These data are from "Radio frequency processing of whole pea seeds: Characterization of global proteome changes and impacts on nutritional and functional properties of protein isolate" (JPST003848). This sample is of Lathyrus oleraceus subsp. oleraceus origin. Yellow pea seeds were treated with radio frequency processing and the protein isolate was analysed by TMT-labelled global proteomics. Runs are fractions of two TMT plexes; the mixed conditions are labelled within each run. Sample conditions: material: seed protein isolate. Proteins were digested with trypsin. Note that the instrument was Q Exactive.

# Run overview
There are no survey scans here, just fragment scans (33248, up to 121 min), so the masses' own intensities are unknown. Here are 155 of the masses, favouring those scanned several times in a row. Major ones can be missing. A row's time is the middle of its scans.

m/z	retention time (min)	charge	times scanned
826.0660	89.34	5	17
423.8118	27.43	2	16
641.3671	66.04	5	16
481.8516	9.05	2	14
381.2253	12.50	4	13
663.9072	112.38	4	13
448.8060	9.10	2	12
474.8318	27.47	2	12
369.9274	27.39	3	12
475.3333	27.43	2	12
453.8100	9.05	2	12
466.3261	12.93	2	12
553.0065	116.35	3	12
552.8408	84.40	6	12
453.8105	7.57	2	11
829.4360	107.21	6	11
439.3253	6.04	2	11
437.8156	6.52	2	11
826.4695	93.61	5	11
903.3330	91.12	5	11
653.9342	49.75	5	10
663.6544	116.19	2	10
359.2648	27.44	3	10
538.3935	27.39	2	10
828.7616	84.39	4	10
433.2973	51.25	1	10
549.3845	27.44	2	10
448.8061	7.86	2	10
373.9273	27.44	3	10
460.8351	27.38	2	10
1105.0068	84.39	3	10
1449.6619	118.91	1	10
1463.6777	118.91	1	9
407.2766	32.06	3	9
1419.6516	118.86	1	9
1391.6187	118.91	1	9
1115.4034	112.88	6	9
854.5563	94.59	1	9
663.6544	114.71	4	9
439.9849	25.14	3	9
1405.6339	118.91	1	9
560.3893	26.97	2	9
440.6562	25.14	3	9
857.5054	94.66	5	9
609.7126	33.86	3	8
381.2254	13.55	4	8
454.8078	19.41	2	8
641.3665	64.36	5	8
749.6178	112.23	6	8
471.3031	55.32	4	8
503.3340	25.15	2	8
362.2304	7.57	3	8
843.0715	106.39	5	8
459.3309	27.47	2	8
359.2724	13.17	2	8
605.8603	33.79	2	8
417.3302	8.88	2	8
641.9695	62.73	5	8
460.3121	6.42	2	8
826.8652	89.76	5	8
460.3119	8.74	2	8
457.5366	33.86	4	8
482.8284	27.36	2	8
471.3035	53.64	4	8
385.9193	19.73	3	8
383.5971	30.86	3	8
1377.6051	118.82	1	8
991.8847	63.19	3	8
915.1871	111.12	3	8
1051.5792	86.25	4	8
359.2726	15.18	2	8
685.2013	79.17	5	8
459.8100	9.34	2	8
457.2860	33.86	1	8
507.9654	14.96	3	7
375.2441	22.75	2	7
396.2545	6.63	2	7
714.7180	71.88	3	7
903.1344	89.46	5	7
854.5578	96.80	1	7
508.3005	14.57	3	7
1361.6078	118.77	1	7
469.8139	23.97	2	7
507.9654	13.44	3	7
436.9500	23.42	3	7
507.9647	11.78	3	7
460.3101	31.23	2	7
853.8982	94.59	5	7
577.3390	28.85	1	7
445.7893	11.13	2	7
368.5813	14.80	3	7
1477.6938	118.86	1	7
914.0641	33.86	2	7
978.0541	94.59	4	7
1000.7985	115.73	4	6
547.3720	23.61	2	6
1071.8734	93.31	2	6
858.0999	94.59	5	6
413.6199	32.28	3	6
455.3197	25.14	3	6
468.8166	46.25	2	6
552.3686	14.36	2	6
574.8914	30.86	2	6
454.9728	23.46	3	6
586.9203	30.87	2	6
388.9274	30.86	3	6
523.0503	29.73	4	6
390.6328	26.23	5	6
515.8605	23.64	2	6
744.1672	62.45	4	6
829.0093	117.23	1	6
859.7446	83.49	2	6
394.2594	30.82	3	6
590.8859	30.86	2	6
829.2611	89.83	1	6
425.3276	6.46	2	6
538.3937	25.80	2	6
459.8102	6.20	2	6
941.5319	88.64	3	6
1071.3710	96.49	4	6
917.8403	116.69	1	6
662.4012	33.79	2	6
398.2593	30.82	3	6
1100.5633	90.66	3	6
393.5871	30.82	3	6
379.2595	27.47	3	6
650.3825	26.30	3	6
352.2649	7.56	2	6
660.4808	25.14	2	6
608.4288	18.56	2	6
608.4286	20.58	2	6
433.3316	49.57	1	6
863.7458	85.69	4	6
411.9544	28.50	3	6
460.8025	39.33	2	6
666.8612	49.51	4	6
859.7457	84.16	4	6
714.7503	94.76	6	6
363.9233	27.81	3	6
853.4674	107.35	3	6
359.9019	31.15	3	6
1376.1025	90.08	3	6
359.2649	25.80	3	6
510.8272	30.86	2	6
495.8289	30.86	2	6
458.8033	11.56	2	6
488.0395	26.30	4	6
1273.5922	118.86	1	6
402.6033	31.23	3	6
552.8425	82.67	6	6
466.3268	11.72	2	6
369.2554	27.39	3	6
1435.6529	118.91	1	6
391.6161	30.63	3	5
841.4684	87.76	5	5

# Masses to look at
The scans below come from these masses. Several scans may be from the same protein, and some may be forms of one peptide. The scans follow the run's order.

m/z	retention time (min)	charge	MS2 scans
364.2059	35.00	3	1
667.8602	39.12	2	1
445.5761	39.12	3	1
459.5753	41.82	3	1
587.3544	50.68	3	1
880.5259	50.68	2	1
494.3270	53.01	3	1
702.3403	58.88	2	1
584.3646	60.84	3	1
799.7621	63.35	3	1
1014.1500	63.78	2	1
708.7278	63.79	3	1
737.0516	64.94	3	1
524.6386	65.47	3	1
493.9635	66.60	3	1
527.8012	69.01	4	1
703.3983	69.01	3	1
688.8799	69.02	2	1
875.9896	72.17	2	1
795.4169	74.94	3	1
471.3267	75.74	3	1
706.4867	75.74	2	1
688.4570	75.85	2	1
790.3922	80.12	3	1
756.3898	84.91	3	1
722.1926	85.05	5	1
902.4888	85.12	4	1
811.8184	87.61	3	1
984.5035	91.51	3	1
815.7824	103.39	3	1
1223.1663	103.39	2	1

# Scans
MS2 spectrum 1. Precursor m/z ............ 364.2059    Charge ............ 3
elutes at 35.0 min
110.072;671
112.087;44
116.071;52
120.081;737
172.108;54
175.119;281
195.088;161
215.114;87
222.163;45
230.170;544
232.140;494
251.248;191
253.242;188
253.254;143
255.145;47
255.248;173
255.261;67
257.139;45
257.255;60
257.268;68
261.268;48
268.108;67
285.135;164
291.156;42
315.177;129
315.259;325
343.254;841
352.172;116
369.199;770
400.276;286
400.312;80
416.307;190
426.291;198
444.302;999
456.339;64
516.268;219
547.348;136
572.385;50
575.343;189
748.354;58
Assignments: [(175.119, "y1"), (232.140, "y2"), (369.199, "y3"), (516.268, "y4"), (748.354, "y6"), (343.254, "b1"), (444.302, "b2"), (575.343, "b3"), (215.114, "y2-NH3"), (352.172, "y3-NH3"), (426.291, "b2-H2O"), (315.259, "a1"), (416.307, "a2"), (547.348, "a3"), (195.088, "int HG"), (257.139, "int FH-CO"), (285.135, "int FH"), (110.072, "H immonium"), (112.087, "R-NH3 immonium"), (120.081, "F immonium"), (230.170, "cleaved tag")]
Likeliest peptide: [TMT6plex]-LTMFHGR - 0.99
Source protein: Phosphoenolpyruvate carboxylase (P51062)

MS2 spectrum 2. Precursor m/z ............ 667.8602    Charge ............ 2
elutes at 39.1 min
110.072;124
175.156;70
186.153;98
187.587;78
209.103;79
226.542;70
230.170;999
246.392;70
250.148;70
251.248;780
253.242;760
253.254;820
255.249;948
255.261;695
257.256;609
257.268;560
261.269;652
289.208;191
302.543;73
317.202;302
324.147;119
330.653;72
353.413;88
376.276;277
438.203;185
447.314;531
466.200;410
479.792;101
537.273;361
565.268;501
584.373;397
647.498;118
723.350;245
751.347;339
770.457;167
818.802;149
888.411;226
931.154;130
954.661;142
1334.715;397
Assignments: [(376.276, "y1"), (447.314, "y2"), (584.373, "y3"), (770.457, "y4"), (317.202, "b1"), (466.200, "b2"), (565.268, "b3"), (751.347, "b4"), (888.411, "b5"), (289.208, "a1"), (438.203, "a2"), (537.273, "a3"), (723.350, "a4"), (1334.715, "p"), (110.072, "H immonium"), (230.170, "cleaved tag")]
Likeliest peptide: [+229.1629]-SC[+45.9877]VWHAK[+229.1629] - 0.90
Source protein: Ran-binding protein 1 c (KIW84_065127, A0A9D4WEG6)

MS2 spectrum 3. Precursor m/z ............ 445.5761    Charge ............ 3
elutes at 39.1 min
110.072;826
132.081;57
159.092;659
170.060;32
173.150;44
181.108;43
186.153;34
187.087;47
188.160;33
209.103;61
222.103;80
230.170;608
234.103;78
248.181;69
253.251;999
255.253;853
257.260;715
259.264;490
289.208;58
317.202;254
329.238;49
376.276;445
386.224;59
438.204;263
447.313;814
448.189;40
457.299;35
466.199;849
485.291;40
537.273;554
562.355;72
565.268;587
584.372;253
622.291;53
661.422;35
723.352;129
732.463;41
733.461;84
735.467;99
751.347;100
Same neutral mass as scan 2, at another charge and at about the same time. Recurring here: scan 2's b1, b2, b3, b4, y1, y2 and y3.
Assignments: [(376.276, "y1"), (447.313, "y2"), (584.372, "y3"), (317.202, "b1"), (466.199, "b2"), (565.268, "b3"), (751.347, "b4"), (448.189, "b2-H2O"), (289.208, "a1"), (438.204, "a2"), (537.273, "a3"), (723.352, "a4"), (181.108, "int HA-CO"), (209.103, "int HA"), (110.072, "H immonium"), (159.092, "W immonium"), (230.170, "cleaved tag")]
Likeliest peptide: [+229.1629]-SC[+45.9877]VWHAK[+229.1629] - 0.90
Source protein: Ran-binding protein 1 c (KIW84_065127, A0A9D4WEG6)

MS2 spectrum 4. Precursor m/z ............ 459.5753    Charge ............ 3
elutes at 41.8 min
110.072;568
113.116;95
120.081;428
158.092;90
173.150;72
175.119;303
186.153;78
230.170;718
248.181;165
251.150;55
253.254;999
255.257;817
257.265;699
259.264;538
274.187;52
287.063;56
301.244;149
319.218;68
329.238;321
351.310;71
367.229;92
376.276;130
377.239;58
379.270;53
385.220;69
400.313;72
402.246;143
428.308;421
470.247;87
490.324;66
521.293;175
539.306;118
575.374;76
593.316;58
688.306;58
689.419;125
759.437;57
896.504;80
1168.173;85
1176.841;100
Assignments: [(175.119, "y1"), (274.187, "y2"), (402.246, "y3"), (539.306, "y4"), (688.306, "y5"), (329.238, "b1"), (428.308, "b2"), (575.374, "b3"), (689.419, "b4"), (158.092, "y1-NH3"), (385.220, "y3-NH3"), (521.293, "y4-H2O"), (301.244, "a1"), (400.313, "a2"), (110.072, "H immonium"), (120.081, "F immonium"), (230.170, "cleaved tag")]
Likeliest peptide: [+229.1629]-VVFNC[+45.9877]HQVR - 0.90
Source protein: BURP domain-containing protein (KIW84_060434, A0A9D5A122)

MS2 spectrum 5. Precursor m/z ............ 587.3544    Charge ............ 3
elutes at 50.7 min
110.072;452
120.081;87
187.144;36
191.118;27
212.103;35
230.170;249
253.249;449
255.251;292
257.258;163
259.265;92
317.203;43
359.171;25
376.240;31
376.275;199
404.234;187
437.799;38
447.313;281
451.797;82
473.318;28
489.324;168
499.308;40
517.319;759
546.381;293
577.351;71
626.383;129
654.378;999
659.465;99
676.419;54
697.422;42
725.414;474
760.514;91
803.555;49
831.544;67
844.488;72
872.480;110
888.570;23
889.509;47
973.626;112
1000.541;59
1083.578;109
Assignments: [(376.275, "y1"), (447.313, "y2"), (546.381, "y3"), (659.465, "y4"), (760.514, "y5"), (888.570, "y6"), (317.203, "b1"), (404.234, "b2"), (517.319, "b3"), (654.378, "b4"), (725.414, "b5"), (872.480, "b6"), (1000.541, "b7"), (499.308, "b3-H2O"), (1083.578, "b8-H2O"), (376.240, "a2"), (489.324, "a3"), (626.383, "a4"), (697.422, "a5"), (844.488, "a6"), (110.072, "H immonium"), (120.081, "F immonium"), (230.170, "cleaved tag")]
Likeliest peptide: [TMT6plex]-SSLHAFQTIVAK[TMT6plex] - 0.99
Source protein: ADP/ATP translocase (KIW84_073782, A0A9D4ZZ34)
Another precursor seems to contribute: [TMT6plex]-K[TMT6plex]PFAAIVGGSK[TMT6plex] [z=3] - y4 577.351, y5 676.419, b3 831.544, b5 973.626

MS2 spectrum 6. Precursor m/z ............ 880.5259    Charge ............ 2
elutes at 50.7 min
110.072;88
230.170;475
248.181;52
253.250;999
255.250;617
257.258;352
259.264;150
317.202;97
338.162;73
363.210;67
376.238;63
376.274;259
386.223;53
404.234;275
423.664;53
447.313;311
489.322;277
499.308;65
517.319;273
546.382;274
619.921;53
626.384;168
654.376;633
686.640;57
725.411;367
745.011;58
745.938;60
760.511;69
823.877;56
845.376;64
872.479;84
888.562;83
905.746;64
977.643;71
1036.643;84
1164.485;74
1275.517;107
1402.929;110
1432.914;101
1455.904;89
The same neutral mass as scan 5, in a different charge state and at about the same time. The peaks in common include scan 5's b4, b5, b6, y1, y2, y3, y5 and y6.
Assignments: [(376.274, "y1"), (447.313, "y2"), (546.382, "y3"), (760.511, "y5"), (888.562, "y6"), (317.202, "b1"), (404.234, "b2"), (517.319, "b3"), (654.376, "b4"), (725.411, "b5"), (872.479, "b6"), (386.223, "b2-H2O"), (499.308, "b3-H2O"), (376.238, "a2"), (489.322, "a3"), (626.384, "a4"), (110.072, "H immonium"), (230.170, "cleaved tag")]
Likeliest peptide: [TMT6plex]-SSLHAFQTIVAK[TMT6plex] - 0.99
Source protein: ADP/ATP translocase (KIW84_073782, A0A9D4ZZ34)

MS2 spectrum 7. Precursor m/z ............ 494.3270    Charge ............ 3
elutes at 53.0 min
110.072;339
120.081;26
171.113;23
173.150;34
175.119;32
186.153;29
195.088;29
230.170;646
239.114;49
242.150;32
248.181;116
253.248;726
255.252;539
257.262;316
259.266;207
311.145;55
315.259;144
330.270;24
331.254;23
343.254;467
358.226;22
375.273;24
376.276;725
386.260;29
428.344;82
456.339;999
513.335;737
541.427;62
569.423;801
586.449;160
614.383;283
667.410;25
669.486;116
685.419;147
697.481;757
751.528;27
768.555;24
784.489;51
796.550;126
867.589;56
Assignments: [(376.276, "y1"), (513.335, "y2"), (614.383, "y3"), (685.419, "y4"), (784.489, "y5"), (343.254, "b1"), (456.339, "b2"), (569.423, "b3"), (697.481, "b4"), (796.550, "b5"), (867.589, "b6"), (667.410, "y4-H2O"), (315.259, "a1"), (428.344, "a2"), (541.427, "a3"), (669.486, "a4"), (768.555, "a5"), (171.113, "int VA"), (239.114, "int TH"), (242.150, "int LQ"), (110.072, "H immonium"), (230.170, "cleaved tag")]
Likeliest peptide: [TMT6plex]-LLLQVATHK[TMT6plex] - 0.99
Source protein: Phosphoenolpyruvate carboxylase (P51062)

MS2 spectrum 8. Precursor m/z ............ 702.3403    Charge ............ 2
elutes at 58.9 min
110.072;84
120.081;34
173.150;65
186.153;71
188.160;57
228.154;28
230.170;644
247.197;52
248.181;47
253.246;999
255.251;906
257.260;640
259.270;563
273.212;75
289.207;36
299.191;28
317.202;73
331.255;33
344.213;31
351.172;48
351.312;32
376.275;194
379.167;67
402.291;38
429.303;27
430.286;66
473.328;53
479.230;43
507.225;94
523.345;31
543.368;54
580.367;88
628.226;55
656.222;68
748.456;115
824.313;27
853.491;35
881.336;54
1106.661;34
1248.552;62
Assignments: [(376.275, "y1"), (523.345, "y2"), (580.367, "y3"), (748.456, "y5"), (379.167, "b1"), (507.225, "b2"), (656.222, "b3"), (824.313, "b5"), (881.336, "b6"), (351.172, "a1"), (479.230, "a2"), (628.226, "a3"), (120.081, "F immonium"), (230.170, "cleaved tag")]
Likeliest peptide: [+229.1629]-C[+45.9877]QC[+45.9877]PAGFK[+229.1629] - 0.90
Source protein: Vacuolar-sorting receptor 1 (BP80, P93484)

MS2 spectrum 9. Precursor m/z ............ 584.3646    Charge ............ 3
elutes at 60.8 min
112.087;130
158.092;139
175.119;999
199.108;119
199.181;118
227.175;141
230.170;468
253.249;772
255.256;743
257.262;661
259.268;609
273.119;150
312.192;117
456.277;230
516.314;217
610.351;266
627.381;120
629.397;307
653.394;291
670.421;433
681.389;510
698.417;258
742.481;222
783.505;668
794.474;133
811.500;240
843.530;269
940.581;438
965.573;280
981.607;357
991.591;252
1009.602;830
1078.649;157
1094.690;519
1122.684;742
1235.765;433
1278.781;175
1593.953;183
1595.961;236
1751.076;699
Assignments: [(175.119, "y1"), (516.314, "y4"), (629.397, "y5"), (742.481, "y6"), (843.530, "y7"), (940.581, "y8"), (1278.781, "y12"), (627.381, "b4"), (698.417, "b5"), (811.500, "b6"), (1009.602, "b8"), (1122.684, "b9"), (1235.765, "b10"), (158.092, "y1-NH3"), (273.119, "y2-NH3"), (456.277, "b2-NH3"), (610.351, "b4-NH3"), (681.389, "b5-NH3"), (794.474, "b6-NH3"), (991.591, "b8-H2O"), (670.421, "a5"), (783.505, "a6"), (981.607, "a8"), (1094.690, "a9"), (1751.076, "p"), (199.108, "int PT"), (199.181, "int IL-CO"), (227.175, "int IL"), (312.192, "int LPT"), (112.087, "R-NH3 immonium"), (230.170, "cleaved tag")]
Likeliest peptide: [TMT6plex]-SRPGALPTILLLDR - 0.99
Source protein: Vacuolar-sorting receptor 1 (BP80, P93484)

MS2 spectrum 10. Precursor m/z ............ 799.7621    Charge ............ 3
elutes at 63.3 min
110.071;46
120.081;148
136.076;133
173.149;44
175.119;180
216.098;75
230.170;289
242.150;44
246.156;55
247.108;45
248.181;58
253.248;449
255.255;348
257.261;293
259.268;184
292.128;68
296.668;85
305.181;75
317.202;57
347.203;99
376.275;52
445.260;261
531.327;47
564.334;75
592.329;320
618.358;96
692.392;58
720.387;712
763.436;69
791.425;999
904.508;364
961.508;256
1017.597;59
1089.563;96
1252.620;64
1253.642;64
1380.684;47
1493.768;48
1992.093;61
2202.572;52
Assignments: [(175.119, "y1"), (246.156, "y2"), (347.203, "y3"), (531.327, "y5"), (618.358, "y6"), (961.508, "y9"), (1089.563, "y10"), (1252.620, "y11"), (1380.684, "y12"), (1493.768, "y13"), (317.202, "b1"), (445.260, "b3"), (592.329, "b4"), (720.387, "b5"), (791.425, "b6"), (904.508, "b7"), (1017.597, "b8"), (564.334, "a4"), (692.392, "a5"), (216.098, "int QS"), (242.150, "int IQ"), (292.128, "int QY"), (120.081, "F immonium"), (136.076, "Y immonium"), (230.170, "cleaved tag")]
Likeliest peptide: [TMT6plex]-SAGFQALIQYQSQQSAITAR - 0.99
Source protein: RRM domain-containing protein (KIW84_065166, A0A9D5A9R8)

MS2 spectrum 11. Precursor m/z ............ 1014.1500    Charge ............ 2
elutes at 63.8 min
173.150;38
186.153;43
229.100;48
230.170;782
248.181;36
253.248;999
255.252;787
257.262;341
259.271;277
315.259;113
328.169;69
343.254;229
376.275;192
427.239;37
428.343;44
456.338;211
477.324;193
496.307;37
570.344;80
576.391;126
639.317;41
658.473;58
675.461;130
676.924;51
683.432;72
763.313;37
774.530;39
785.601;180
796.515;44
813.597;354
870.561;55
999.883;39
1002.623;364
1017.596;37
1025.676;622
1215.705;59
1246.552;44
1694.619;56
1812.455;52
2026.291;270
Assignments: [(376.275, "y1"), (477.324, "y2"), (576.391, "y3"), (675.461, "y4"), (774.530, "y5"), (1002.623, "y7"), (343.254, "b1"), (456.338, "b2"), (813.597, "b3"), (1025.676, "b5"), (676.924, "b8(2+)"), (315.259, "a1"), (428.343, "a2"), (785.601, "a3"), (328.169, "int PMV"), (427.239, "int PMVV"), (570.344, "int K[TMT6plex]PD"), (639.317, "int PDPMVV"), (683.432, "int LK[TMT6plex]PD"), (230.170, "cleaved tag")]
Likeliest peptide: [TMT6plex]-LLK[TMT6plex]PDPMVVVTK[TMT6plex] - 0.99
Source protein: Alpha-dioxygenase PIOX (alphaDOX1, Q5GQ66)

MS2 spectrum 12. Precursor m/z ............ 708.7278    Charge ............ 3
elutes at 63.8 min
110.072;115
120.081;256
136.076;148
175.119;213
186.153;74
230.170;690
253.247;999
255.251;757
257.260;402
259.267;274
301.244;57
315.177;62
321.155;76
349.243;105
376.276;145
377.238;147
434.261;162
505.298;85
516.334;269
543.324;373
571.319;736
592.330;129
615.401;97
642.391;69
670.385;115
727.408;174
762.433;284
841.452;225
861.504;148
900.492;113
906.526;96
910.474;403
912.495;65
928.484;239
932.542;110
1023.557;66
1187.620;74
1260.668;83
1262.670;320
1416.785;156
Assignments: [(376.276, "y1"), (377.238, "b1"), (434.261, "b2"), (571.319, "b3"), (670.385, "b4"), (727.408, "b5"), (841.452, "b6"), (928.484, "b7"), (505.298, "y2-H2O"), (516.334, "y3-CH4SO"), (615.401, "y4-CH4SO"), (906.526, "y7-CH4SO"), (910.474, "b7-H2O"), (1023.557, "b8-H2O"), (349.243, "a1"), (543.324, "a3"), (642.391, "a4"), (900.492, "a7"), (110.072, "H immonium"), (120.081, "F immonium"), (230.170, "cleaved tag")]
Likeliest peptide: [TMT6plex]-FGHVGNSILSGFVGM[Oxidation]K[TMT6plex] - 0.99
Source protein: Alpha-dioxygenase PIOX (alphaDOX1, Q5GQ66)

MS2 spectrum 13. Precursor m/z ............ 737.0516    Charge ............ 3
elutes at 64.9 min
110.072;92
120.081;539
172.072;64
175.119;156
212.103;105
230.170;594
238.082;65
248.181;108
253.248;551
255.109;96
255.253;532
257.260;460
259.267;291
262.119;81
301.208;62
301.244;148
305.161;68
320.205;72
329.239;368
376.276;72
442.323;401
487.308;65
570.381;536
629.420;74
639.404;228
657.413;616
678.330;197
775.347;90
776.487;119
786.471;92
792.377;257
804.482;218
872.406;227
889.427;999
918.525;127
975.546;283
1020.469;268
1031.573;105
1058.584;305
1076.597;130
Assignments: [(175.119, "y1"), (678.330, "y6"), (792.377, "y7"), (889.427, "y8"), (1020.469, "y9"), (329.239, "b1"), (442.323, "b2"), (570.381, "b3"), (657.413, "b4"), (804.482, "b5"), (918.525, "b6"), (975.546, "b7"), (1076.597, "b8"), (305.161, "y2-NH3"), (775.347, "y7-NH3"), (872.406, "y8-NH3"), (639.404, "b4-H2O"), (786.471, "b5-H2O"), (1058.584, "b8-H2O"), (301.244, "a1"), (629.420, "a4"), (776.487, "a5"), (172.072, "int NG"), (212.103, "int PN"), (262.119, "int FN"), (120.081, "F immonium"), (230.170, "cleaved tag")]
Likeliest peptide: [TMT6plex]-VLQSFNGTIMPNGGQNFR - 0.99
Source protein: Polyadenylate-binding protein rbp45 (KIW84_040192, A0A9D4X9B6)

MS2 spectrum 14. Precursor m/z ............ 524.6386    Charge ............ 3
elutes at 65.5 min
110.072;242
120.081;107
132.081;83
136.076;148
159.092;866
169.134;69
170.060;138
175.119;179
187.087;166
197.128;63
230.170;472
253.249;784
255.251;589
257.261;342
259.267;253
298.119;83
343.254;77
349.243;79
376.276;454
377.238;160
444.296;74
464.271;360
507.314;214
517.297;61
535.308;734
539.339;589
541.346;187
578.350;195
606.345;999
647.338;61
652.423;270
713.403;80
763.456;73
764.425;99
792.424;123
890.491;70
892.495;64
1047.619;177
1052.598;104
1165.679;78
Assignments: [(376.276, "y1"), (539.339, "y2"), (652.423, "y3"), (377.238, "b1"), (464.271, "b2"), (535.308, "b3"), (606.345, "b4"), (792.424, "b5"), (763.456, "y4-NH3"), (517.297, "b3-H2O"), (349.243, "a1"), (507.314, "a3"), (578.350, "a4"), (764.425, "a5"), (120.081, "F immonium"), (136.076, "Y immonium"), (159.092, "W immonium"), (230.170, "cleaved tag")]
Likeliest peptide: [TMT6plex]-FSAAWQLYK[TMT6plex] - 0.99
Source protein: Phosphoenolpyruvate carboxylase (P51062)

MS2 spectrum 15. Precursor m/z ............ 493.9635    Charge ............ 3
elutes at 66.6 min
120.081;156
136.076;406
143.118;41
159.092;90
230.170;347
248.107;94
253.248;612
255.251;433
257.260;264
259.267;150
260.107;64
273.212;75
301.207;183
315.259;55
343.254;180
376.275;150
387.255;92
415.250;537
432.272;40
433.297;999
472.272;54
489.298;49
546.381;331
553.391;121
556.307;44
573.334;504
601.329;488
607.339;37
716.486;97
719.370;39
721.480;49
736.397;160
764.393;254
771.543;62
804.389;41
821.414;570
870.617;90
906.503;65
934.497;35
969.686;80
Assignments: [(376.275, "y1"), (433.297, "y2"), (546.381, "y3"), (716.486, "y5"), (301.207, "b1"), (415.250, "b2"), (601.329, "b3"), (764.393, "b4"), (821.414, "b5"), (934.497, "b6"), (804.389, "b5-NH3"), (273.212, "a1"), (387.255, "a2"), (573.334, "a3"), (736.397, "a4"), (906.503, "a6"), (136.076, "Y immonium"), (159.092, "W immonium"), (230.170, "cleaved tag")]
Likeliest peptide: [TMT6plex]-ANWYGLLGK[TMT6plex] - 0.99
Source protein: Alpha-dioxygenase PIOX (alphaDOX1, Q5GQ66)

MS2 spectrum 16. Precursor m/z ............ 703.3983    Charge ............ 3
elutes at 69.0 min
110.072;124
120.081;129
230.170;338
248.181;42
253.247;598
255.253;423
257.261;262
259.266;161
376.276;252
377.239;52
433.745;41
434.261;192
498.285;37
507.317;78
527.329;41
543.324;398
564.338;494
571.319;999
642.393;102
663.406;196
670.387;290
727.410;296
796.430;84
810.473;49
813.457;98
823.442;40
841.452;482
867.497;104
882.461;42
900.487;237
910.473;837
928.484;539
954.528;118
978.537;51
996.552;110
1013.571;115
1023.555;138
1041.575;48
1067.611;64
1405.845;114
Compared with scan 12, this peptide measures about 15.99 Da lighter. Recurring here: that scan's b1, b2, b3, b4, b5, b6, b7 and y1.
Assignments: [(376.276, "y1"), (507.317, "y2"), (564.338, "y3"), (663.406, "y4"), (810.473, "y5"), (867.497, "y6"), (954.528, "y7"), (1067.611, "y8"), (377.239, "b1"), (434.261, "b2"), (571.319, "b3"), (670.387, "b4"), (727.410, "b5"), (841.452, "b6"), (928.484, "b7"), (1041.575, "b8"), (823.442, "b6-H2O"), (910.473, "b7-H2O"), (1023.555, "b8-H2O"), (543.324, "a3"), (642.393, "a4"), (813.457, "a6"), (900.487, "a7"), (1013.571, "a8"), (110.072, "H immonium"), (120.081, "F immonium"), (230.170, "cleaved tag")]
Likeliest peptide: [TMT6plex]-FGHVGNSILSGFVGMK[TMT6plex] - 0.99
Source protein: Alpha-dioxygenase PIOX (alphaDOX1, Q5GQ66)

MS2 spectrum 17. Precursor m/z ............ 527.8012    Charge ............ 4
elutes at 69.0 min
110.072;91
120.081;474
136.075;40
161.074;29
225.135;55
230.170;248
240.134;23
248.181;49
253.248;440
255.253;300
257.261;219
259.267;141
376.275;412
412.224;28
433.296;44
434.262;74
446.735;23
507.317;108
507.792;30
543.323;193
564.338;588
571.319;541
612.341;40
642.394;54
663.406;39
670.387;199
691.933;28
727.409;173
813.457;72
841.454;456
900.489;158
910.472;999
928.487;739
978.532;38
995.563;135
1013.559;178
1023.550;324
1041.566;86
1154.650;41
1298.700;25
Same neutral mass as scan 16, in a different charge state and at about the same time. Shared peaks include that scan's b5, b6, b7, b8, y1, y2, y3 and y4.
Assignments: [(376.275, "y1"), (507.317, "y2"), (564.338, "y3"), (663.406, "y4"), (434.262, "b2"), (571.319, "b3"), (670.387, "b4"), (727.409, "b5"), (841.454, "b6"), (928.487, "b7"), (1041.566, "b8"), (1154.650, "b9"), (1298.700, "b11"), (412.224, "b6-H2O(2+)"), (910.472, "b7-H2O"), (1023.550, "b8-H2O"), (612.341, "b10-H2O(2+)"), (543.323, "a3"), (642.394, "a4"), (813.457, "a6"), (900.489, "a7"), (110.072, "H immonium"), (120.081, "F immonium"), (230.170, "cleaved tag")]
Likeliest peptide: [TMT6plex]-FGHVGNSILSGFVGMK[TMT6plex] - 0.99
Source protein: Alpha-dioxygenase PIOX (alphaDOX1, Q5GQ66)

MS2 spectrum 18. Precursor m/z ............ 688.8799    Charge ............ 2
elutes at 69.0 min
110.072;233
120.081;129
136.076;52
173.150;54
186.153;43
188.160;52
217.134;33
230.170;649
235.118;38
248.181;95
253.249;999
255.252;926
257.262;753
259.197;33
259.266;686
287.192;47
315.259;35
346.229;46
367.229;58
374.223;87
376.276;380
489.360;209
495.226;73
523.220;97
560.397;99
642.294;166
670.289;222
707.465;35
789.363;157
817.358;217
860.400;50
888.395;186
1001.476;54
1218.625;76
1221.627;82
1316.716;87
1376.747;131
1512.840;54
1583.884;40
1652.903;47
Assignments: [(376.276, "y1"), (489.360, "y2"), (560.397, "y3"), (707.465, "y4"), (287.192, "b1"), (374.223, "b2"), (523.220, "b3"), (670.289, "b4"), (817.358, "b5"), (888.395, "b6"), (1001.476, "b7"), (259.197, "a1"), (346.229, "a2"), (495.226, "a3"), (642.294, "a4"), (789.363, "a5"), (860.400, "a6"), (1376.747, "p"), (120.081, "F immonium"), (230.170, "cleaved tag")]
Likeliest peptide: [+229.1629]-GSC[+45.9877]FFALK[+229.1629] - 0.90
Source protein: Vacuolar-sorting receptor 1 (BP80, P93484)

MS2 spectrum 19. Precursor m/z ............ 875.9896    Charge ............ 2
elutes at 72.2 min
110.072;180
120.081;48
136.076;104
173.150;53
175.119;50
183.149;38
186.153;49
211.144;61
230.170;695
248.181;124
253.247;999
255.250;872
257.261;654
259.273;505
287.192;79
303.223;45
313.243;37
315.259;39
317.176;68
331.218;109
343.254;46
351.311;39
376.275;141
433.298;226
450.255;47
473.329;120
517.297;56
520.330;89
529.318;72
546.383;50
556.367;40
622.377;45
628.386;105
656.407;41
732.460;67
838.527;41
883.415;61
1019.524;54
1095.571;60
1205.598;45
Assignments: [(376.275, "y1"), (433.298, "y2"), (546.383, "y3"), (732.460, "y4"), (331.218, "b1"), (517.297, "b2"), (1019.524, "b6"), (1205.598, "b7"), (303.223, "a1"), (230.170, "cleaved tag")]
Likeliest peptide: [TMT6plex]-TWWSTQWIGK[TMT6plex] - 0.90
Source protein: Stachyose synthase (STS1, Q93XK2)

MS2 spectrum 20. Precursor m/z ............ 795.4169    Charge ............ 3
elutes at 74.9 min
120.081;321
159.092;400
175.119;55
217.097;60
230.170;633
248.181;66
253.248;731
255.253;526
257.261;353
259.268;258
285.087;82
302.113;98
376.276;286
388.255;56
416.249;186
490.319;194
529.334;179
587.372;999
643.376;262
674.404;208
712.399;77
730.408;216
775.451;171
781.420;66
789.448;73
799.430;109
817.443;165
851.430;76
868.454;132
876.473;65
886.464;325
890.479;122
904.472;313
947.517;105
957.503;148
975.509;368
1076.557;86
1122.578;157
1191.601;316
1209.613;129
Assignments: [(376.276, "y1"), (490.319, "y2"), (587.372, "y3"), (674.404, "y4"), (775.451, "y5"), (890.479, "y6"), (1076.557, "y7"), (416.249, "b1"), (529.334, "b2"), (643.376, "b3"), (730.408, "b4"), (817.443, "b5"), (904.472, "b6"), (975.509, "b7"), (1122.578, "b8"), (1209.613, "b9"), (712.399, "b4-H2O"), (799.430, "b5-H2O"), (886.464, "b6-H2O"), (957.503, "b7-H2O"), (1191.601, "b9-H2O"), (388.255, "a1"), (789.448, "a5"), (876.473, "a6"), (947.517, "a7"), (302.113, "int WD"), (120.081, "F immonium"), (159.092, "W immonium"), (230.170, "cleaved tag")]
Likeliest peptide: [TMT6plex]-WLNSSSAFSVWDTSPNK[TMT6plex] - 0.99
Source protein: Alpha-dioxygenase PIOX (alphaDOX1, Q5GQ66)

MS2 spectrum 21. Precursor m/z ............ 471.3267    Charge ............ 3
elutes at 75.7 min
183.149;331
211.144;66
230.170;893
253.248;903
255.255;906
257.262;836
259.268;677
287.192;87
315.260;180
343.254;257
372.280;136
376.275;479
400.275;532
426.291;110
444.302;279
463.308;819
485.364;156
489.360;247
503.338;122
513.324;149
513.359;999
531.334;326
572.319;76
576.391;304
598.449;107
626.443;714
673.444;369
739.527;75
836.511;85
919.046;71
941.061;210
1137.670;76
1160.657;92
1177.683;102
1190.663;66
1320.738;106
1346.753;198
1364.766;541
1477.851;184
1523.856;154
Assignments: [(376.275, "y1"), (463.308, "y2"), (576.391, "y3"), (673.444, "y4"), (287.192, "b1"), (400.275, "b2"), (513.359, "b3"), (626.443, "b4"), (739.527, "b5"), (372.280, "a2"), (485.364, "a3"), (598.449, "a4"), (230.170, "cleaved tag")]
Likeliest peptide: [TMT6plex]-GLLLIPISK[TMT6plex] - 0.99
Source protein: Alpha-dioxygenase PIOX (alphaDOX1, Q5GQ66)

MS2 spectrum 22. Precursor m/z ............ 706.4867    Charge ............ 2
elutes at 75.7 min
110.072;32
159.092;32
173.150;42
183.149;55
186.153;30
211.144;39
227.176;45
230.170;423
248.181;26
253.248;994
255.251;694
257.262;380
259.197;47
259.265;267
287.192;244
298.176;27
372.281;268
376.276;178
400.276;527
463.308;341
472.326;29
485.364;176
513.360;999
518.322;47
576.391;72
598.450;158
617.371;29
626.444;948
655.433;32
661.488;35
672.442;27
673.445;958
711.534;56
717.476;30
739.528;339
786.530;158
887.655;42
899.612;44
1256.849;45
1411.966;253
Same neutral mass as scan 21, in a different charge state and at about the same time. Shared peaks include that scan's b2, b3, b4, b5, y1, y2, y3 and y4.
Assignments: [(376.276, "y1"), (463.308, "y2"), (576.391, "y3"), (673.445, "y4"), (786.530, "y5"), (899.612, "y6"), (287.192, "b1"), (400.276, "b2"), (513.360, "b3"), (626.444, "b4"), (739.528, "b5"), (655.433, "y4-H2O"), (259.197, "a1"), (372.281, "a2"), (485.364, "a3"), (598.450, "a4"), (711.534, "a5"), (1411.966, "p"), (183.149, "int IP-CO"), (211.144, "int IP"), (227.176, "int LL"), (298.176, "int PIS"), (230.170, "cleaved tag")]
Likeliest peptide: [TMT6plex]-GLLLIPISK[TMT6plex] - 0.99
Source protein: Alpha-dioxygenase PIOX (alphaDOX1, Q5GQ66)

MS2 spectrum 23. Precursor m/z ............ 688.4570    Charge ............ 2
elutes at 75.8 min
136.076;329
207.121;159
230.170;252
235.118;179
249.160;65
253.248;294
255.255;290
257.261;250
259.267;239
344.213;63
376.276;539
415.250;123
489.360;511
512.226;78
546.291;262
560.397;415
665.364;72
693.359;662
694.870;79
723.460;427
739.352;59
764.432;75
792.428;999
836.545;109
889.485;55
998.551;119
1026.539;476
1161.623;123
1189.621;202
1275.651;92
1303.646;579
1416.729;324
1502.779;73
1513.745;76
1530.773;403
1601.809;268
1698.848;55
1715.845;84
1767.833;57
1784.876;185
Assignments: [(376.276, "y1"), (230.170, "cleaved tag")]
Likeliest peptide: [TMT6plex]-LQLVLFGK[TMT6plex] - 0.60 or anything else - 0.40
Source protein: ADP/ATP translocase (KIW84_073782, A0A9D4ZZ34), if the peptide is right
Another precursor seems to contribute: [TMT6plex]-NAMFVPHYNLNANSIIYALK[TMT6plex] [z=4] - b2 415.250, y2 489.360, b3 546.291, y3 560.397, b4 693.359, y4 723.460, b5 792.428, y5 836.545, b6 889.485, b7 1026.539, b9 1303.646, b10 1416.729, b11 1530.773, b12 1601.809, b13 1715.845

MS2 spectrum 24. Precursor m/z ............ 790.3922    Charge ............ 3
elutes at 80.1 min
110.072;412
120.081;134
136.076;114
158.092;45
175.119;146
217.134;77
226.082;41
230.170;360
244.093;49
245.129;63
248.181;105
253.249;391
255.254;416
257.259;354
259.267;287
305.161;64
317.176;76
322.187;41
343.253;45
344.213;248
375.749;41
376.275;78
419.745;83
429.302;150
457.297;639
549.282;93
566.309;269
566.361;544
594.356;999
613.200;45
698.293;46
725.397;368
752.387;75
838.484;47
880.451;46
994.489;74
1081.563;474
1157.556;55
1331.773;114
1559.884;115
Assignments: [(175.119, "y1"), (322.187, "y2"), (566.309, "y4"), (752.387, "y5"), (880.451, "y6"), (994.489, "y7"), (1157.556, "y8"), (344.213, "b1"), (457.297, "b2"), (594.356, "b3"), (725.397, "b4"), (838.484, "b5"), (419.745, "b5(2+)"), (1081.563, "b7"), (158.092, "y1-NH3"), (305.161, "y2-NH3"), (549.282, "y4-NH3"), (429.302, "a2"), (566.361, "a3"), (217.134, "int PF-CO"), (244.093, "int QD"), (245.129, "int PF"), (110.072, "H immonium"), (120.081, "F immonium"), (136.076, "Y immonium"), (230.170, "cleaved tag")]
Likeliest peptide: [TMT6plex]-NLHMLQDMYNQWPFFR - 0.99
Source protein: Phosphoenolpyruvate carboxylase (P51062)

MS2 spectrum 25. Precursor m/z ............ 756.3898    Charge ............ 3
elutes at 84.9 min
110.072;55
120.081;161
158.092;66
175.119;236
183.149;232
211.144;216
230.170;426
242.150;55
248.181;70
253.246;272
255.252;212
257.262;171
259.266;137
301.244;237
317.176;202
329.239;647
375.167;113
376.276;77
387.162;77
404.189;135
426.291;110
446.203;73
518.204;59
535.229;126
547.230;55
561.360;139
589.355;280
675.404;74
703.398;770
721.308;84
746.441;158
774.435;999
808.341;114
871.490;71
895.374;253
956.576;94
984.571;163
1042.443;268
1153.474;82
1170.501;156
Assignments: [(175.119, "y1"), (404.189, "y4"), (535.229, "y5"), (721.308, "y6"), (808.341, "y7"), (895.374, "y8"), (1042.443, "y9"), (1170.501, "y10"), (329.239, "b1"), (426.291, "b2"), (589.355, "b3"), (703.398, "b4"), (774.435, "b5"), (871.490, "b6"), (984.571, "b7"), (158.092, "y1-NH3"), (387.162, "y4-NH3"), (518.204, "y5-NH3"), (1153.474, "y10-NH3"), (301.244, "a1"), (561.360, "a3"), (675.404, "a4"), (746.441, "a5"), (956.576, "a7"), (183.149, "int PL-CO"), (211.144, "int PL"), (242.150, "int IQ"), (375.167, "int PYN"), (446.203, "int PYNA"), (120.081, "F immonium"), (230.170, "cleaved tag")]
Likeliest peptide: [TMT6plex]-VPYNAPLIQFSSWMGGDR - 0.99
Source protein: Phosphoenolpyruvate carboxylase (P51062)

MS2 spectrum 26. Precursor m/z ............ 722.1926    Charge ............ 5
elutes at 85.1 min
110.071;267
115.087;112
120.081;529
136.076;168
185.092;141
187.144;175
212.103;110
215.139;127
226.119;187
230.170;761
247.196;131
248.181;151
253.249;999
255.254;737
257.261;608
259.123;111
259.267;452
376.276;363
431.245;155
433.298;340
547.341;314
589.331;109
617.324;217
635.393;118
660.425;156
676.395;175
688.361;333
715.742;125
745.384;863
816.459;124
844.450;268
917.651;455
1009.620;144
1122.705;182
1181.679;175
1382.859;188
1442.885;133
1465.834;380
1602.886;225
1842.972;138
Assignments: [(376.276, "y1"), (917.651, "y4"), (1181.679, "y6"), (676.395, "y8(2+)"), (1465.834, "y9"), (1602.886, "y10"), (431.245, "b2"), (617.324, "b3"), (688.361, "b4"), (745.384, "b5"), (844.450, "b6"), (1842.972, "y12-NH3"), (589.331, "a3"), (816.459, "a6"), (187.144, "int TL-CO"), (215.139, "int TL"), (110.071, "H immonium"), (120.081, "F immonium"), (230.170, "cleaved tag")]
Likeliest peptide: [+229.1629]-NSWAGVTTLQTLFVQEHNAVC[+45.9877]DALK[+229.1629]K[+229.1629] - 0.90
Source protein: Alpha-dioxygenase PIOX (alphaDOX1, Q5GQ66)

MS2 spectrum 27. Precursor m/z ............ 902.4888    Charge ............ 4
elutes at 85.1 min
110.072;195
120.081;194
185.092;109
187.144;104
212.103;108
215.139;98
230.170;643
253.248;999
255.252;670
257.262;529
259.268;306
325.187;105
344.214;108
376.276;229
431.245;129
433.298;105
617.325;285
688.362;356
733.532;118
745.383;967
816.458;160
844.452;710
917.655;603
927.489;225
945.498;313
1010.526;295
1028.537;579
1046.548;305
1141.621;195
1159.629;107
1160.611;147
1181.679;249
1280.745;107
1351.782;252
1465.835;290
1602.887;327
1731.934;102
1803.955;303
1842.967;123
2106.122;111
The same neutral mass as scan 26, in a different charge state and at about the same time. Recurring here: scan 26's b4, b5, b6, y1, y4, y6, y9 and y10.
Assignments: [(376.276, "y1"), (733.532, "y2"), (917.655, "y4"), (1181.679, "y6"), (1280.745, "y7"), (1351.782, "y8"), (1465.835, "y9"), (1602.887, "y10"), (1731.934, "y11"), (2106.122, "y14"), (344.214, "b1"), (431.245, "b2"), (617.325, "b3"), (688.362, "b4"), (745.383, "b5"), (844.452, "b6"), (945.498, "b7"), (1046.548, "b8"), (1159.629, "b9"), (1842.967, "y12-NH3"), (927.489, "b7-H2O"), (1028.537, "b8-H2O"), (1141.621, "b9-H2O"), (816.458, "a6"), (187.144, "int TL-CO"), (215.139, "int TL"), (110.072, "H immonium"), (120.081, "F immonium"), (230.170, "cleaved tag")]
Likeliest peptide: [+229.1629]-NSWAGVTTLQTLFVQEHNAVC[+45.9877]DALK[+229.1629]K[+229.1629] - 0.90
Source protein: Alpha-dioxygenase PIOX (alphaDOX1, Q5GQ66)

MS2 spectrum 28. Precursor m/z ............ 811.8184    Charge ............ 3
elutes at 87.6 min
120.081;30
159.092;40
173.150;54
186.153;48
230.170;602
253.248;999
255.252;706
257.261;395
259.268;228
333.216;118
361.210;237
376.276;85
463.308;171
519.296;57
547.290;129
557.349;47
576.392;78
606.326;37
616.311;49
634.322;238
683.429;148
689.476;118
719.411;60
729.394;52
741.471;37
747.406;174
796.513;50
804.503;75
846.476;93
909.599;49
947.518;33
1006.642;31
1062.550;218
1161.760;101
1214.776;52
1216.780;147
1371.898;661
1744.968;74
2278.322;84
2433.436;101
Assignments: [(376.276, "y1"), (463.308, "y2"), (576.392, "y3"), (689.476, "y4"), (804.503, "y5"), (1161.760, "y6"), (1371.898, "y8"), (361.210, "b1"), (547.290, "b2"), (634.322, "b3"), (747.406, "b4"), (846.476, "b5"), (947.518, "b6"), (1062.550, "b7"), (1744.968, "b11"), (616.311, "b3-H2O"), (729.394, "b4-H2O"), (333.216, "a1"), (519.296, "a2"), (606.326, "a3"), (719.411, "a4"), (2433.436, "p"), (683.429, "int DPIK[TMT6plex]"), (796.513, "int PIK[TMT6plex]DL"), (909.599, "int PIK[TMT6plex]DLI"), (159.092, "W immonium"), (230.170, "cleaved tag")]
Likeliest peptide: [TMT6plex]-MWSIVTDPIK[TMT6plex]DLISK[TMT6plex] - 0.99
Source protein: Alpha-dioxygenase PIOX (alphaDOX1, Q5GQ66)

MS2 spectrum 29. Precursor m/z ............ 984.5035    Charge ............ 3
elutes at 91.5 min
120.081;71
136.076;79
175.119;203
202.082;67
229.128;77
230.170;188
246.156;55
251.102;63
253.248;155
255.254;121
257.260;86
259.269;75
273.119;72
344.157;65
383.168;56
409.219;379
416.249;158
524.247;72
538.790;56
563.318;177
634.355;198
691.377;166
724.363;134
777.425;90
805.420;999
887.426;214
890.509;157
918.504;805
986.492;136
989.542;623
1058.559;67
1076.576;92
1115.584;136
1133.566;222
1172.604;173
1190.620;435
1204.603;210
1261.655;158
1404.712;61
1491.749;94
Assignments: [(175.119, "y1"), (246.156, "y2"), (409.219, "y3"), (524.247, "y4"), (724.363, "y6"), (887.426, "y7"), (986.492, "y8"), (1133.566, "y9"), (1204.603, "y10"), (1404.712, "y12"), (1491.749, "y13"), (416.249, "b1"), (563.318, "b2"), (634.355, "b3"), (691.377, "b4"), (805.420, "b5"), (918.504, "b6"), (989.542, "b7"), (1076.576, "b8"), (1190.620, "b10"), (1261.655, "b11"), (229.128, "y2-NH3"), (1058.559, "b8-H2O"), (1115.584, "b9-H2O"), (1172.604, "b10-H2O"), (777.425, "a5"), (890.509, "a6"), (202.082, "int SGG"), (251.102, "int YS"), (273.119, "int ASGG"), (120.081, "F immonium"), (136.076, "Y immonium"), (230.170, "cleaved tag")]
Likeliest peptide: [TMT6plex]-WFAGNLASGGAAGASSLAFVYSLDYAR - 0.99
Source protein: ADP/ATP translocase (KIW84_073782, A0A9D4ZZ34)

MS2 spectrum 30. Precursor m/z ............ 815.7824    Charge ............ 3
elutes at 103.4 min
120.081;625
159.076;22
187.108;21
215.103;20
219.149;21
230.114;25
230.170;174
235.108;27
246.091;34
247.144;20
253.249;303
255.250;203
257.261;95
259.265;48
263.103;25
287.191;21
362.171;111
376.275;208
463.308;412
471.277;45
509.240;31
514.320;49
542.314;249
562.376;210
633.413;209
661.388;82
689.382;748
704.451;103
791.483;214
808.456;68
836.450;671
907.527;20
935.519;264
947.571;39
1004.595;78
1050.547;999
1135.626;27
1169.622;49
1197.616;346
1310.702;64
Assignments: [(376.275, "y1"), (463.308, "y2"), (562.376, "y3"), (633.413, "y4"), (704.451, "y5"), (791.483, "y6"), (947.571, "y8"), (1004.595, "y9"), (1135.626, "y10"), (287.191, "b1"), (471.277, "b3"), (542.314, "b4"), (689.382, "b5"), (836.450, "b6"), (935.519, "b7"), (1050.547, "b8"), (1197.616, "b9"), (1310.702, "b10"), (514.320, "a4"), (661.388, "a5"), (808.456, "a6"), (907.527, "a7"), (1169.622, "a9"), (159.076, "int SA"), (187.108, "int VS"), (215.103, "int VD"), (219.149, "int FV-CO"), (230.114, "int SAA"), (235.108, "int DF-CO"), (246.091, "int MGG"), (247.144, "int FV"), (263.103, "int DF"), (362.171, "int FVD"), (509.240, "int FFVD"), (120.081, "F immonium"), (230.170, "cleaved tag")]
Likeliest peptide: [TMT6plex]-GPSAFFVDFLMGGVSAAVSK[TMT6plex] - 0.99
Source protein: ADP/ATP translocase (KIW84_073782, A0A9D4ZZ34)

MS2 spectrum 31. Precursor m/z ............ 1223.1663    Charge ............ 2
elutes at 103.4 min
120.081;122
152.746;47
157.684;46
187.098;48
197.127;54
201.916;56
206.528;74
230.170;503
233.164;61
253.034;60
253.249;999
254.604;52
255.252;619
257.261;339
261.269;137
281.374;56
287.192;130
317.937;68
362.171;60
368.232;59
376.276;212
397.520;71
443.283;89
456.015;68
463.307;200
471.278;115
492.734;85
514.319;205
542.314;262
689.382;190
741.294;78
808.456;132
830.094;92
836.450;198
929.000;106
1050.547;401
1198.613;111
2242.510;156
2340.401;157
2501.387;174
The same neutral mass as scan 30, in a different charge state and at about the same time. Shared peaks include scan 30's b1, b3, b4, b5, b6, b8, y1 and y2.
Assignments: [(376.276, "y1"), (463.307, "y2"), (287.192, "b1"), (471.278, "b3"), (542.314, "b4"), (689.382, "b5"), (836.450, "b6"), (1050.547, "b8"), (443.283, "a3"), (514.319, "a4"), (808.456, "a6"), (362.171, "int FVD"), (120.081, "F immonium"), (230.170, "cleaved tag")]
Likeliest peptide: [TMT6plex]-GPSAFFVDFLMGGVSAAVSK[TMT6plex] - 0.90
Source protein: ADP/ATP translocase (KIW84_073782, A0A9D4ZZ34)

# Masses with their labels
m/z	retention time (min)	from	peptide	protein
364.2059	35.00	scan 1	[TMT6plex]-LTMFHGR	Phosphoenolpyruvate carboxylase (P51062)
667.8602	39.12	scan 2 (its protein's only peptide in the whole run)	[+229.1629]-SC[+45.9877]VWHAK[+229.1629]	Ran-binding protein 1 c (A0A9D4WEG6) (rests on one peptide)
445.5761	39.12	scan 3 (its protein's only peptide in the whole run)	[+229.1629]-SC[+45.9877]VWHAK[+229.1629]	Ran-binding protein 1 c (A0A9D4WEG6) (rests on one peptide)
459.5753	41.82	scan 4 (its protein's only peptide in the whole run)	[+229.1629]-VVFNC[+45.9877]HQVR	BURP domain-containing protein (A0A9D5A122) (rests on one peptide)
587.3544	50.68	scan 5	[TMT6plex]-SSLHAFQTIVAK[TMT6plex]	ADP/ATP translocase (A0A9D4ZZ34)
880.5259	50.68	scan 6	[TMT6plex]-SSLHAFQTIVAK[TMT6plex]	ADP/ATP translocase (A0A9D4ZZ34)
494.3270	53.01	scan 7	[TMT6plex]-LLLQVATHK[TMT6plex]	Phosphoenolpyruvate carboxylase (P51062)
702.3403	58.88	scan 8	[+229.1629]-C[+45.9877]QC[+45.9877]PAGFK[+229.1629]	BP80
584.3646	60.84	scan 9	[TMT6plex]-SRPGALPTILLLDR	BP80
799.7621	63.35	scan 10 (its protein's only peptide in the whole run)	[TMT6plex]-SAGFQALIQYQSQQSAITAR	RRM domain-containing protein (A0A9D5A9R8) (rests on one peptide)
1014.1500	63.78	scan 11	[TMT6plex]-LLK[TMT6plex]PDPMVVVTK[TMT6plex]	alphaDOX1
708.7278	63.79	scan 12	[TMT6plex]-FGHVGNSILSGFVGM[Oxidation]K[TMT6plex]	alphaDOX1
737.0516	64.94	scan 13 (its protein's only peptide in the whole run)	[TMT6plex]-VLQSFNGTIMPNGGQNFR	Polyadenylate-binding protein rbp45 (A0A9D4X9B6) (rests on one peptide)
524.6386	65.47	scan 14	[TMT6plex]-FSAAWQLYK[TMT6plex]	Phosphoenolpyruvate carboxylase (P51062)
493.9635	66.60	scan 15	[TMT6plex]-ANWYGLLGK[TMT6plex]	alphaDOX1
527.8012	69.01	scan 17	[TMT6plex]-FGHVGNSILSGFVGMK[TMT6plex]	alphaDOX1
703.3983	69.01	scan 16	[TMT6plex]-FGHVGNSILSGFVGMK[TMT6plex]	alphaDOX1
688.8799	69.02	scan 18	[+229.1629]-GSC[+45.9877]FFALK[+229.1629]	BP80
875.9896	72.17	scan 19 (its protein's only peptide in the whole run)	[TMT6plex]-TWWSTQWIGK[TMT6plex]	STS1 (rests on one peptide)
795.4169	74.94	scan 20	[TMT6plex]-WLNSSSAFSVWDTSPNK[TMT6plex]	alphaDOX1
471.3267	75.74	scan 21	[TMT6plex]-GLLLIPISK[TMT6plex]	alphaDOX1
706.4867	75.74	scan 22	[TMT6plex]-GLLLIPISK[TMT6plex]	alphaDOX1
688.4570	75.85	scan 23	[TMT6plex]-LQLVLFGK[TMT6plex] (uncertain)	ADP/ATP translocase (A0A9D4ZZ34), if the peptide is right
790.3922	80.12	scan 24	[TMT6plex]-NLHMLQDMYNQWPFFR	Phosphoenolpyruvate carboxylase (P51062)
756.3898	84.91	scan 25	[TMT6plex]-VPYNAPLIQFSSWMGGDR	Phosphoenolpyruvate carboxylase (P51062)
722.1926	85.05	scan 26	[+229.1629]-NSWAGVTTLQTLFVQEHNAVC[+45.9877]DALK[+229.1629]K[+229.1629]	alphaDOX1
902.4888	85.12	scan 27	[+229.1629]-NSWAGVTTLQTLFVQEHNAVC[+45.9877]DALK[+229.1629]K[+229.1629]	alphaDOX1
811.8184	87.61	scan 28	[TMT6plex]-MWSIVTDPIK[TMT6plex]DLISK[TMT6plex]	alphaDOX1
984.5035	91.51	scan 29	[TMT6plex]-WFAGNLASGGAAGASSLAFVYSLDYAR	ADP/ATP translocase (A0A9D4ZZ34)
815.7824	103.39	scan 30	[TMT6plex]-GPSAFFVDFLMGGVSAAVSK[TMT6plex]	ADP/ATP translocase (A0A9D4ZZ34)
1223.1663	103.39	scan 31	[TMT6plex]-GPSAFFVDFLMGGVSAAVSK[TMT6plex]	ADP/ATP translocase (A0A9D4ZZ34)

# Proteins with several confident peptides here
- Scans 1, 7, 14, 24 and 25: 5 peptides of Phosphoenolpyruvate carboxylase (P51062). These scans cover residues 270-287, 606-614, 630-636, 803-818 and 865-873 of its 967 residues.
- Scans 5, 6, 29, 30 and 31: 3 peptides of ADP/ATP translocase (KIW84_073782, A0A9D4ZZ34). These scans cover residues 67-86, 175-201 and 316-327 of its 371 residues. Scan 23 may belong here too.
- Scans 8, 9 and 18: 3 peptides of Vacuolar-sorting receptor 1 (BP80, P93484). These scans cover residues 82-103 and 496-503 of its 623 residues.
- Scans 11, 12, 15, 16, 17, 20, 21, 22, 26, 27 and 28: 7 peptides of Alpha-dioxygenase PIOX (alphaDOX1, Q5GQ66). These scans cover residues 1-15, 130-141, 271-296, 342-350, 356-371, 505-513 and 615-631 of its 643 residues.